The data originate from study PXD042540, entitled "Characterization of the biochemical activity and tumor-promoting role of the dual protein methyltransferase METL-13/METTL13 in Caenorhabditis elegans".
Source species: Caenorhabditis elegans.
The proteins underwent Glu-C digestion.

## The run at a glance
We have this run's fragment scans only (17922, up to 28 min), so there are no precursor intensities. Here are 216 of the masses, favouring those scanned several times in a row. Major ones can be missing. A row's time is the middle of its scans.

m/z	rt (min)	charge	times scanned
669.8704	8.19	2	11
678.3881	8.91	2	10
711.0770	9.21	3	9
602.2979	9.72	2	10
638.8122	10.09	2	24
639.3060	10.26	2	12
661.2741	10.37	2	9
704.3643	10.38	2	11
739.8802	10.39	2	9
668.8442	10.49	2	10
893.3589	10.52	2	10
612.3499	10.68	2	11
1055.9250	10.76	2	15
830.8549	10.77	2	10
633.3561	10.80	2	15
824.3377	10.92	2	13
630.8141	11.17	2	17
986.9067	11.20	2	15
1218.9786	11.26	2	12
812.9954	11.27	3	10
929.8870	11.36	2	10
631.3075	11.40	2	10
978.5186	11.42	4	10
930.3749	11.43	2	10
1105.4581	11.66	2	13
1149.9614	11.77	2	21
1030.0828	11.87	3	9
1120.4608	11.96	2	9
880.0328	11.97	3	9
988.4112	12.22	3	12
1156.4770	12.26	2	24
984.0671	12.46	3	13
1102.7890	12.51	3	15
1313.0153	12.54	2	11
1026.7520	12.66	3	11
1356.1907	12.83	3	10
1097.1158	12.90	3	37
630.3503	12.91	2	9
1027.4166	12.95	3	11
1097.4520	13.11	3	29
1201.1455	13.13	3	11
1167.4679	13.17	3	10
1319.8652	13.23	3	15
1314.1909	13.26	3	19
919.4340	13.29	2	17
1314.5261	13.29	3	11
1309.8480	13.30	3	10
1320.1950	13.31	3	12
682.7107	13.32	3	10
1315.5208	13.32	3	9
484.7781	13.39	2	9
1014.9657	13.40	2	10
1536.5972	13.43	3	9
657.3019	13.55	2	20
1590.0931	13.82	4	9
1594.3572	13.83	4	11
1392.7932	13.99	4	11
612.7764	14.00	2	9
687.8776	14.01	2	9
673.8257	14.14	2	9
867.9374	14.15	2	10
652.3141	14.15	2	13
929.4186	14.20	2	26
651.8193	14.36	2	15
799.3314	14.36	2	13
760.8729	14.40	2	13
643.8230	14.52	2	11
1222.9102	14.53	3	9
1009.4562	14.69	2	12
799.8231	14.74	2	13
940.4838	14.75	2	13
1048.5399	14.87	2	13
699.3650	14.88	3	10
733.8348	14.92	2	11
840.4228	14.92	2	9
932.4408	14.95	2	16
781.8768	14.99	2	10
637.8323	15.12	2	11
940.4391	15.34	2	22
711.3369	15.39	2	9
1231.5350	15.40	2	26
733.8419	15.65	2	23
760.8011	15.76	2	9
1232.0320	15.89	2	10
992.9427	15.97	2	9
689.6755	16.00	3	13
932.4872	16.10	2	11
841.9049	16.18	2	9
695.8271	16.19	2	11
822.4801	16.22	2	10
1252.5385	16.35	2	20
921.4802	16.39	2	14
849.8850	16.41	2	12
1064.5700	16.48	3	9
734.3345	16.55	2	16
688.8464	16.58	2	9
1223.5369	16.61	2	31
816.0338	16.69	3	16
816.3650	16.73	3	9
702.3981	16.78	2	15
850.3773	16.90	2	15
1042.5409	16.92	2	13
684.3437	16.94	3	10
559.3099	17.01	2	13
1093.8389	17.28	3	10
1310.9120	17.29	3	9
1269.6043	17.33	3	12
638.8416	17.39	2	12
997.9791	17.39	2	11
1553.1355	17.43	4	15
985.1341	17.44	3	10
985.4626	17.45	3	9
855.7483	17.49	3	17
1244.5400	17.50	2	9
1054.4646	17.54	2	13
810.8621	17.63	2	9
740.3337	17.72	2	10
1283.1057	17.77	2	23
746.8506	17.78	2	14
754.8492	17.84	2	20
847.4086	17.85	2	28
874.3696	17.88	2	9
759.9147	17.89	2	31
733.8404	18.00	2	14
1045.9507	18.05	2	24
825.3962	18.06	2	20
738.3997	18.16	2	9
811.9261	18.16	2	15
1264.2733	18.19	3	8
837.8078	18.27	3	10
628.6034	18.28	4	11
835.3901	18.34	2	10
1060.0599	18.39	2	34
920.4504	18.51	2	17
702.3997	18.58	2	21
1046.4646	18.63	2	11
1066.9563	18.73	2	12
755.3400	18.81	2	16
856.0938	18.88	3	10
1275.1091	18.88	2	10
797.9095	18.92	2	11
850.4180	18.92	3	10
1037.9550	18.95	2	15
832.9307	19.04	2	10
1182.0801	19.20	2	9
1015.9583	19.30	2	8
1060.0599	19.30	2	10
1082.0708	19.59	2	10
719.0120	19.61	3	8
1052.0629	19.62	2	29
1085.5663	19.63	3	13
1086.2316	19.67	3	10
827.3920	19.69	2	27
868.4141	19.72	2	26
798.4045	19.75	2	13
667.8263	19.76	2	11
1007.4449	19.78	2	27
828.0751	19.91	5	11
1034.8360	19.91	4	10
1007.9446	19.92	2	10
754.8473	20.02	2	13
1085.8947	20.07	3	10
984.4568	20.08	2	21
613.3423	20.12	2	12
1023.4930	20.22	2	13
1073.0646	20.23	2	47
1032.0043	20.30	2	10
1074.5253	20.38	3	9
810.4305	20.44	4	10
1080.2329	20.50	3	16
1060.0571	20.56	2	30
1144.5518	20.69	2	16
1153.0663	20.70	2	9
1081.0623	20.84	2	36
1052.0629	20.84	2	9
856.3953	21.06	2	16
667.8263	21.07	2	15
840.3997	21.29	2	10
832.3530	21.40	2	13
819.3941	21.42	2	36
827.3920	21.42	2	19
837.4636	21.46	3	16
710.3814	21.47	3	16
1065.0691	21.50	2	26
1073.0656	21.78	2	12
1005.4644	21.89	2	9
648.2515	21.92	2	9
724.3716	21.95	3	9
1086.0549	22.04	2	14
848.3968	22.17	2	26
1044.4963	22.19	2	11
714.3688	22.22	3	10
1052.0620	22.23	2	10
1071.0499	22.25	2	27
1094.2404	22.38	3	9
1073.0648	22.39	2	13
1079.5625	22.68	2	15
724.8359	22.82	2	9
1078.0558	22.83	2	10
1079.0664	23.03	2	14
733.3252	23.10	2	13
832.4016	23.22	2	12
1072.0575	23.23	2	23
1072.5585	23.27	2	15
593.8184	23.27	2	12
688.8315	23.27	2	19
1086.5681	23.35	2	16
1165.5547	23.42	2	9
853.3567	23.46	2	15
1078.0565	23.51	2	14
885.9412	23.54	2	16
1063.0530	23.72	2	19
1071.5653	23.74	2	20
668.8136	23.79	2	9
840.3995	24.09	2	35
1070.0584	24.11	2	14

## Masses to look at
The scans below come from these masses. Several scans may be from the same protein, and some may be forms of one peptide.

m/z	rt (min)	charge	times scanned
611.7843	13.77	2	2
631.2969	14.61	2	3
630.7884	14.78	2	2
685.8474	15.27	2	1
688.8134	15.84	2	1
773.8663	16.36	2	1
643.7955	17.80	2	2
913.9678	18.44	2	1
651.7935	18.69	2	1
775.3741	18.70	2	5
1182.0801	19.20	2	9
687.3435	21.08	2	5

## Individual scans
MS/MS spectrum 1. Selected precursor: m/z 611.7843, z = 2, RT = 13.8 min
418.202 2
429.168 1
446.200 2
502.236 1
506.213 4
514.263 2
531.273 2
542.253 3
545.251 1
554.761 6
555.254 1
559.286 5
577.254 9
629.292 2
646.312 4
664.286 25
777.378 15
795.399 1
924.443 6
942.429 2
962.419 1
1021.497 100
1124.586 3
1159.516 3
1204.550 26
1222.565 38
Fragment annotation: 506.213 [y4]; 577.254 [y5 +A]; 664.286 [y6 +S]; 777.378 [y7 +L]; 924.443 [y8 +F]; 1021.497 [y9 +P]; 554.761 [y10++ +S]; 446.200 [b4]; 559.286 [b5 +L]; 646.312 [b6 +S]; 502.236 [y9-H2O++]; 429.168 [b4-NH3]; 542.253 [b5-NH3]; 629.292 [b6-NH3]; 1222.565 [p]
Proposed sequence: NSPFLSASDRE
Assignment confidence: confident, 99%

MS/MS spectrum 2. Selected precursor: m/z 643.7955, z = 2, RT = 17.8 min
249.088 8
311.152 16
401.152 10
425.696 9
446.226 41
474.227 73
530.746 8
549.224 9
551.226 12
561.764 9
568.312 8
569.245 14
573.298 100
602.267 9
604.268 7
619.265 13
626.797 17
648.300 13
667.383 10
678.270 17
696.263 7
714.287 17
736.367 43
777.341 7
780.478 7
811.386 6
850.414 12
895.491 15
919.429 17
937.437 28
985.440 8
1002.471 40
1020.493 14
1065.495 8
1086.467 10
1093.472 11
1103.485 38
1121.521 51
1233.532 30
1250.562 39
Fragment annotation: 551.226 [y5]; 714.287 [y6 +Y]; 474.227 [b4]; 573.298 [b5 +V]; 736.367 [b6 +Y]; 850.414 [b7 +N]; 937.437 [b8 +S]; 919.429 [b8-H2O]; 1020.493 [b9-H2O]; 1121.521 [b10-H2O]
Proposed sequence: (+26.02)-IGNYVYNSTTE
Assignment confidence: fairly confident, 85%

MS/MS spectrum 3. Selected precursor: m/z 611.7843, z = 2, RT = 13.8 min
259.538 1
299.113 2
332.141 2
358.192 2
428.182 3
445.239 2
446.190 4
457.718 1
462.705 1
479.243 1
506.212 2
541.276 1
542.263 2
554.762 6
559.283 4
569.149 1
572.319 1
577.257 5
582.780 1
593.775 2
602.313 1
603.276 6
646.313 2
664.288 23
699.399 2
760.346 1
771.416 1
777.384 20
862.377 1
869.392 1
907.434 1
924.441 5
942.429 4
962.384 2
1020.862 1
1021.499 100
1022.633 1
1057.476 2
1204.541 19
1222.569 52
The same precursor as scan 1 and at about the same time. Shared peaks include scan 1's b6, y4, y5, y6, y7, y8, y9 and y10++.
Fragment annotation: 506.212 [y4]; 577.257 [y5 +A]; 664.288 [y6 +S]; 777.384 [y7 +L]; 924.441 [y8 +F]; 1021.499 [y9 +P]; 554.762 [y10++ +S]; 559.283 [b5]; 646.313 [b6 +S]; 760.346 [y7-NH3]; 541.276 [b5-H2O]; 542.263 [b5-NH3]; 603.276 [p-NH3++]; 1222.569 [p]
Proposed sequence: NSPFLSASDRE
Assignment confidence: confident, 99%

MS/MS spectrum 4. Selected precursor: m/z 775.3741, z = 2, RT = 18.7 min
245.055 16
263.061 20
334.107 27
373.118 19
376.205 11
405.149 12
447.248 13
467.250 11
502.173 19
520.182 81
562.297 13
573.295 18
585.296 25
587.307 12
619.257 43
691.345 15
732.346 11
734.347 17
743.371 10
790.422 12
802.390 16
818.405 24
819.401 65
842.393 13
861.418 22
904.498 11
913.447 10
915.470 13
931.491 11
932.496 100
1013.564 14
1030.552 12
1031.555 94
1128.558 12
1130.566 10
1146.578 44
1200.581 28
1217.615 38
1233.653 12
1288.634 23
Fragment annotation: 520.182 [y5]; 619.257 [y6 +V]; 732.346 [y7 +L]; 562.297 [b5]; 818.405 [b7 +QQ]; 931.491 [b8 +L]; 1030.552 [b9 +V]; 502.173 [y5-H2O]; 842.393 [y8-H2O]; 1128.558 [b10-NH3]
Proposed sequence: LYVADQQLVDAADE
Assignment confidence: fairly confident, 90%

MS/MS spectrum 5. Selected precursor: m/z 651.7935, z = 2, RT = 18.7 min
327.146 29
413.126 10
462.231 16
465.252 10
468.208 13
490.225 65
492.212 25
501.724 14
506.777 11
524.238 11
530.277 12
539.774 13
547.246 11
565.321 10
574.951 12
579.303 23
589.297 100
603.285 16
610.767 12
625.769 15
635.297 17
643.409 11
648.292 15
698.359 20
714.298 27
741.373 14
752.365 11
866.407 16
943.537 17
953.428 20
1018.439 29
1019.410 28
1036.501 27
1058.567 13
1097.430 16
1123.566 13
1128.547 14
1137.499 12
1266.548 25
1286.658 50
Relative to scan 2, the neutral mass is about 16.00 Da heavier. Recurring here: that scan's y6. Moved by the same mass: that scan's b4 to 490.225, b5 to 589.297, b6 to 752.365, b7 to 866.407, b8 to 953.428.
Fragment annotation: 714.298 [y6]; 490.225 [b4]; 589.297 [b5 +V]; 752.365 [b6 +Y]; 866.407 [b7 +N]; 953.428 [b8 +S]; 1137.499 [b10-H2O]
Proposed sequence: (+42.01)-IGNYVYNSTTE
Assignment confidence: fairly confident, 90%

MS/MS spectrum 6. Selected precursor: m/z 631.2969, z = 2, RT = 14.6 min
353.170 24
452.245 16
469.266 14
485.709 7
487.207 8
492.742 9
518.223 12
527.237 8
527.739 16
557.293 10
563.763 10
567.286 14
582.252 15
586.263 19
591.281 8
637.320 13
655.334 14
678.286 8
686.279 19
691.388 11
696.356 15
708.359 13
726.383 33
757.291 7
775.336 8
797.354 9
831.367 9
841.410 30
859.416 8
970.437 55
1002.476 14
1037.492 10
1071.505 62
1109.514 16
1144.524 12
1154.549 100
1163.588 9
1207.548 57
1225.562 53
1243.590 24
Fragment annotation: 678.286 [y7]; 655.334 [b6]; 726.383 [b7 +A]; 841.410 [b8 +D]; 970.437 [b9 +E]; 1071.505 [b10 +T]; 452.245 [b4-NH3]; 567.286 [b5-NH3]; 637.320 [b6-H2O]; 708.359 [b7-H2O]; 1154.549 [b11-H2O]
Proposed sequence: QQLVDAADETTA
Assignment confidence: confident, 99%

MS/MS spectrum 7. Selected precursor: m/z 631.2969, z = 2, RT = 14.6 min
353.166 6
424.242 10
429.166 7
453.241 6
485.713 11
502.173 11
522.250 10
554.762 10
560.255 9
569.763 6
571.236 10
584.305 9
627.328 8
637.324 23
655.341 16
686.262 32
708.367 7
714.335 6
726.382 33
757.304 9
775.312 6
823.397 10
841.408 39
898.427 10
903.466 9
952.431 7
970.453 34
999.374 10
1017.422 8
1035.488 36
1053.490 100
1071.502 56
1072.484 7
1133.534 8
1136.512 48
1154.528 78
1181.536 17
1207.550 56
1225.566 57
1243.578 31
Same precursor as scan 6 and at about the same time. Recurring here: that scan's b6, b7, b8, b9 and b10.
Fragment annotation: 1133.534 [y11]; 584.305 [b5]; 655.341 [b6 +A]; 726.382 [b7 +A]; 841.408 [b8 +D]; 970.453 [b9 +E]; 1071.502 [b10 +T]; 775.312 [y8-H2O]; 708.367 [b7-H2O]; 823.397 [b8-H2O]; 952.431 [b9-H2O]; 1053.490 [b10-H2O]; 1154.528 [b11-H2O]
Proposed sequence: QQLVDAADETTA
Assignment confidence: confident, 99%

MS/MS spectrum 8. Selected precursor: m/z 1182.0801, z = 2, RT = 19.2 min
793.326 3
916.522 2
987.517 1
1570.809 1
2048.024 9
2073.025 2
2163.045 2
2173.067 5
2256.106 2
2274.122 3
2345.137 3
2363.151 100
Fragment annotation: 793.326 [y8]; 2048.024 [y19]; 2163.045 [y20 +D]; 916.522 [b8]; 2173.067 [b20]; 2274.122 [b21 +T]; 2256.106 [b21-H2O]
Proposed sequence: TVDPKLYVADQQLVDAADETTA
Assignment confidence: fairly confident, 90%

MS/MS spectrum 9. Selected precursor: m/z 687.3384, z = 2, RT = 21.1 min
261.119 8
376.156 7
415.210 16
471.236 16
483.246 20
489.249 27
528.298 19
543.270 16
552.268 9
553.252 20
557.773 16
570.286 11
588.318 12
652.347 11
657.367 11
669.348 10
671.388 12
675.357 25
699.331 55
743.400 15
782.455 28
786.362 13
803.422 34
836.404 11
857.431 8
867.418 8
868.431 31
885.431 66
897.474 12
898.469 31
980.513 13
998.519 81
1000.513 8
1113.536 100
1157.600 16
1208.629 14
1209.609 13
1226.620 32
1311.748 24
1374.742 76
Fragment annotation: 489.249 [y4]; 588.318 [y5 +V]; 675.357 [y6 +S]; 803.422 [y7 +Q]; 1157.600 [y11]; 699.331 [b7]; 786.362 [b8 +S]; 885.431 [b9 +V]; 998.519 [b10 +I]; 1113.536 [b11 +D]; 1226.620 [b12 +L]; 471.236 [y4-H2O]; 553.252 [b6-H2O]; 867.418 [b9-H2O]; 980.513 [b10-H2O]; 1208.629 [b12-H2O]; 1209.609 [b12-NH3]; 857.431 [a9]; 570.286 [internal PGSLQS]
Proposed sequence: SEPGSLQSVIDLE
Assignment confidence: confident, 99%

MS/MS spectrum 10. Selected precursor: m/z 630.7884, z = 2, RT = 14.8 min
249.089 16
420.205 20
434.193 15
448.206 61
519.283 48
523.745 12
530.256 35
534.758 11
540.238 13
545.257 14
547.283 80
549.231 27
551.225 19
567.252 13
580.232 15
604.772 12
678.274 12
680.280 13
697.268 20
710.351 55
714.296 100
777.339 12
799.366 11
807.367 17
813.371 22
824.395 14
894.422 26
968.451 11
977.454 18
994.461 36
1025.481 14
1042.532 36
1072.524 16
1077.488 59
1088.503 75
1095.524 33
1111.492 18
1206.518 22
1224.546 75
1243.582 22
Against scan 2, the neutral mass is about 26.01 Da lighter. Shared peaks include scan 2's y5 and y6. Moved by the same mass: that scan's b5 to 547.283, b6 to 710.351, b7 to 824.395.
Fragment annotation: 551.225 [y5]; 714.296 [y6 +Y]; 813.371 [y7 +V]; 547.283 [b5]; 710.351 [b6 +Y]; 824.395 [b7 +N]; 697.268 [y6-NH3]; 530.256 [b5-NH3]; 807.367 [b7-NH3]; 994.461 [b9-H2O]; 1095.524 [b10-H2O]
Proposed sequence: IGNYVYNSTTE
Assignment confidence: fairly confident, 90%

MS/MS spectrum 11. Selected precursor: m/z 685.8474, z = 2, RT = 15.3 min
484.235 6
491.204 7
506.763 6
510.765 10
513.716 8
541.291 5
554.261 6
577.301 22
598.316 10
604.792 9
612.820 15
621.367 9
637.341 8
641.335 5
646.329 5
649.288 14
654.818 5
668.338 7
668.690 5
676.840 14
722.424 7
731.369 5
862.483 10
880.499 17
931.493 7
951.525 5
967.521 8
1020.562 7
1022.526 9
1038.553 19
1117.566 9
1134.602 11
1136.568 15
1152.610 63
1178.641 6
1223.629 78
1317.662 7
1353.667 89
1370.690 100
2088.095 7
Fragment annotation: 491.204 [y5]; 649.288 [y7 +GT]; 621.367 [b6]; 722.424 [b7 +T]; 880.499 [b9 +GT]; 967.521 [b10 +S]; 1038.553 [b11 +A]; 1152.610 [b12 +N]; 1223.629 [b13 +A]; 862.483 [b9-H2O]; 1020.562 [b11-H2O]; 1134.602 [b12-H2O]; 676.840 [p-H2O++]; 1370.690 [p]
Proposed sequence: SIGLHLTGTSANAE
Assignment confidence: confident, 99%

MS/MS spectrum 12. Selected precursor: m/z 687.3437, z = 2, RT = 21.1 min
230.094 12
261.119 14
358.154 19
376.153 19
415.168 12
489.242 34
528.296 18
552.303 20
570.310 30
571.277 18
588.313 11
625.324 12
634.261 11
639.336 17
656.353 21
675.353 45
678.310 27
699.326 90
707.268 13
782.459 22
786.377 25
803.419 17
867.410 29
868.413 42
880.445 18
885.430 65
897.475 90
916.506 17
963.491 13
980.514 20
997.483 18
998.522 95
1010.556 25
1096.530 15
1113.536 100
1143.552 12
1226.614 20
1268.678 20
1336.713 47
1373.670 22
The same precursor as scan 9 and at about the same time. The peaks in common include scan 9's b8, b9, b10, b11, b12, y5, y6 and y7.
Fragment annotation: 588.313 [y5]; 675.353 [y6 +S]; 803.419 [y7 +Q]; 916.506 [y8 +L]; 571.277 [b6]; 699.326 [b7 +Q]; 786.377 [b8 +S]; 885.430 [b9 +V]; 998.522 [b10 +I]; 1113.536 [b11 +D]; 1226.614 [b12 +L]; 358.154 [y3-H2O]; 570.310 [y5-H2O]; 867.410 [b9-H2O]; 868.413 [b9-NH3]; 980.514 [b10-H2O]; 1096.530 [b11-NH3]; 1373.670 [p]
Proposed sequence: SEPGSLQSVIDLE
Assignment confidence: confident, 99%

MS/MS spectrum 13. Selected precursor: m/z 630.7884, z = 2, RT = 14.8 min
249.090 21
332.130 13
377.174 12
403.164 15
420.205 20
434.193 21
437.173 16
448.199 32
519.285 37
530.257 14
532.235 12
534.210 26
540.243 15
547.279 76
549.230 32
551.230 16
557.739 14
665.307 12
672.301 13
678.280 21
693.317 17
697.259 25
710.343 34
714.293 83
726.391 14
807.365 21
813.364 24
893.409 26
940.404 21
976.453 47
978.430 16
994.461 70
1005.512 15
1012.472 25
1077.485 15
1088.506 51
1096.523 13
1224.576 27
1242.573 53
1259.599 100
The same precursor as scan 10 and at about the same time. The peaks in common include that scan's b6, y5, y6 and y7.
Fragment annotation: 551.230 [y5]; 714.293 [y6 +Y]; 813.364 [y7 +V]; 710.343 [b6]; 1012.472 [b9 +NST]; 534.210 [y5-NH3]; 697.259 [y6-NH3]; 530.257 [b5-NH3]; 693.317 [b6-NH3]; 807.365 [b7-NH3]; 893.409 [b8-H2O]; 994.461 [b9-H2O]; 540.243 [internal NYVY]
Proposed sequence: IGNYVYNSTTE
Assignment confidence: fairly confident, 90%

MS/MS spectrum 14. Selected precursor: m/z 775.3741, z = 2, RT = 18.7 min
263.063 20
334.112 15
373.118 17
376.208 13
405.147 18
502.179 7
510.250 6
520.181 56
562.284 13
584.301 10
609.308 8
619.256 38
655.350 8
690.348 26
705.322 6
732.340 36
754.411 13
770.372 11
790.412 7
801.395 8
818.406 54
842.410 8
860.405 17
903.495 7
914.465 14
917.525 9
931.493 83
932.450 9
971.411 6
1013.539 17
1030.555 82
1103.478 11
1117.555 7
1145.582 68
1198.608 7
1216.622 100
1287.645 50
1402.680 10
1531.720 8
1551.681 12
The same precursor as scan 4 and at about the same time. Shared peaks include scan 4's b5, b7, b8, b9, y5, y6 and y7.
Fragment annotation: 520.181 [y5]; 619.256 [y6 +V]; 732.340 [y7 +L]; 860.405 [y8 +Q]; 1103.478 [y10 +DQ]; 562.284 [b5]; 690.348 [b6 +Q]; 818.406 [b7 +Q]; 931.493 [b8 +L]; 1030.555 [b9 +V]; 1145.582 [b10 +D]; 1216.622 [b11 +A]; 1287.645 [b12 +A]; 1402.680 [b13 +D]; 502.179 [y5-H2O]; 914.465 [b8-NH3]; 1013.539 [b9-NH3]; 1198.608 [b11-H2O]; 790.412 [a7]; 903.495 [a8]
Proposed sequence: LYVADQQLVDAADE
Assignment confidence: confident, 99%

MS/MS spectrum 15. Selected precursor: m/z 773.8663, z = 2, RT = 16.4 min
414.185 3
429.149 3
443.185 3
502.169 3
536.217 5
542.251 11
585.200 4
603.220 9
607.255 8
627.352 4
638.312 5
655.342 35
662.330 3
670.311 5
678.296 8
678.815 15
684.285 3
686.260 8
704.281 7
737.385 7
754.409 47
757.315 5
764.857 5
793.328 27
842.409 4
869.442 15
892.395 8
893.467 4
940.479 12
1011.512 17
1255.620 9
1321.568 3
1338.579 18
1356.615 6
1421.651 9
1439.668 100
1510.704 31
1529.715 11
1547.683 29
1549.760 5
Relative to scan 6, this peptide measures about 285.14 Da heavier. The peaks in common include that scan's y7. Shifted by that mass: scan 6's b6 to 940.479 (b9 here), b7 to 1011.512 (b10 here), b10 to 1356.615 (b13 here).
Fragment annotation: 536.217 [y5]; 607.255 [y6 +A]; 678.296 [y7 +A]; 793.328 [y8 +D]; 892.395 [y9 +V]; 542.251 [b5]; 655.342 [b6 +L]; 754.409 [b7 +V]; 869.442 [b8 +D]; 940.479 [b9 +A]; 1011.512 [b10 +A]; 1356.615 [b13 +DET]; 638.312 [b6-NH3]; 737.385 [b7-NH3]; 1439.668 [b14-H2O]; 764.857 [p-H2O++]
Proposed sequence: VADQQLVDAADETTA
Assignment confidence: confident, 99%

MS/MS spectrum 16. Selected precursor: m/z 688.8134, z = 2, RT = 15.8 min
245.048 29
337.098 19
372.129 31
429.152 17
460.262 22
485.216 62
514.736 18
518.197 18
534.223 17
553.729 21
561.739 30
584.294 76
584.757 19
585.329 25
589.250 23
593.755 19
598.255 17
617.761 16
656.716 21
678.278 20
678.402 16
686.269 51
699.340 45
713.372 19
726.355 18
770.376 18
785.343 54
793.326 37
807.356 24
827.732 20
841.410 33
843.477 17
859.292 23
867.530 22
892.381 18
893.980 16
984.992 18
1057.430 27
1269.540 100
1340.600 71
Against scan 6, the neutral mass is about 115.03 Da heavier. Shifted by that mass: that scan's b6 to 770.376 (b7 here), b7 to 841.410 (b8 here), y7 to 793.326 (y8 here).
Fragment annotation: 793.326 [y8]; 892.381 [y9 +V]; 584.294 [b5]; 699.340 [b6 +D]; 770.376 [b7 +A]; 841.410 [b8 +A]; 589.250 [y6-H2O]; 1269.540 [b12-H2O]
Proposed sequence: DQQLVDAADETTA
Assignment confidence: fairly confident, 90%

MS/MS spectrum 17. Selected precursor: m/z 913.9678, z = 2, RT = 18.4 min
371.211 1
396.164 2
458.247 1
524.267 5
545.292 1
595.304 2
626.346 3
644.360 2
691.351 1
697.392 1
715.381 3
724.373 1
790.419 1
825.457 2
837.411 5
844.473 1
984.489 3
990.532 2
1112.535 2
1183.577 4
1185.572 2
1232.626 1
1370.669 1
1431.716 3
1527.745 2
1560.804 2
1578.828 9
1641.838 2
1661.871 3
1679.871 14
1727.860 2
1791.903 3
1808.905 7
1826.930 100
Fragment annotation: 524.267 [y4]; 595.304 [y5 +A]; 837.411 [y7 +NQ]; 984.489 [y8 +F]; 1112.535 [y9 +Q]; 1183.577 [y10 +A]; 1527.745 [y14]; 1727.860 [y16 +SL]; 545.292 [b6]; 644.360 [b7 +V]; 990.532 [b10 +AQF]; 1232.626 [b12 +NQ]; 1578.828 [b15 +AKF]; 1679.871 [b16 +T]; 626.346 [b7-H2O]; 697.392 [b8-H2O]; 1560.804 [b15-H2O]; 1661.871 [b16-H2O]; 1826.930 [p]
Proposed sequence: VSLASSVAQFNQAKFTE
Assignment confidence: confident, 99%

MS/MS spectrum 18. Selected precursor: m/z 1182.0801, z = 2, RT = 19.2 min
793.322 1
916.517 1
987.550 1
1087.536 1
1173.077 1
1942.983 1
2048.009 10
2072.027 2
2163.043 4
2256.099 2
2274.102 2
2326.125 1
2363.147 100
Same precursor as scan 8 and at about the same time. Shared peaks include that scan's b8, b21, y8, y19 and y20.
Fragment annotation: 793.322 [y8]; 2048.009 [y19]; 2163.043 [y20 +D]; 916.517 [b8]; 987.550 [b9 +A]; 1942.983 [b18]; 2072.027 [b19 +E]; 2274.102 [b21 +TT]; 2256.099 [b21-H2O]; 1173.077 [p-H2O++]; 2363.147 [p]
Proposed sequence: TVDPKLYVADQQLVDAADETTA
Assignment confidence: fairly confident, 90%

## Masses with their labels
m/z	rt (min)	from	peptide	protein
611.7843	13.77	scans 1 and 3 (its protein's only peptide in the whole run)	NSPFLSASDRE	trip-4 (rests on one peptide)
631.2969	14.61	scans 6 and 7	QQLVDAADETTA	cgh-1
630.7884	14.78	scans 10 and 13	IGNYVYNSTTE	WD_REPEATS_REGION domain-containing protein (A5Z2V7)
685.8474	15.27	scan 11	SIGLHLTGTSANAE	eef-1G
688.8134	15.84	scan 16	DQQLVDAADETTA	cgh-1
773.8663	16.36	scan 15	VADQQLVDAADETTA	cgh-1
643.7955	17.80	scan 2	(+26.02)-IGNYVYNSTTE	WD_REPEATS_REGION domain-containing protein (A5Z2V7)
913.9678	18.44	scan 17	VSLASSVAQFNQAKFTE	eef-1G
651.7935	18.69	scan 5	(+42.01)-IGNYVYNSTTE	WD_REPEATS_REGION domain-containing protein (A5Z2V7)
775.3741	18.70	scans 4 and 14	LYVADQQLVDAADE	cgh-1
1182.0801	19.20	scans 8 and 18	TVDPKLYVADQQLVDAADETTA	cgh-1
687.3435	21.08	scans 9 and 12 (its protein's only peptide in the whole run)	SEPGSLQSVIDLE	oef-1 (rests on one peptide)

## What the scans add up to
- Scans 4, 6, 7, 8, 14, 15, 16 and 18: 5 peptides of ATP-dependent RNA helicase cgh-1 (cgh-1, Q95YF3). These scans cover residues 409-430 of its 430 residues.
- Scans 11 and 17: 2 peptides of Probable elongation factor 1-gamma (eef-1G, P54412). These scans cover residues 59-72 and 185-201 of its 398 residues.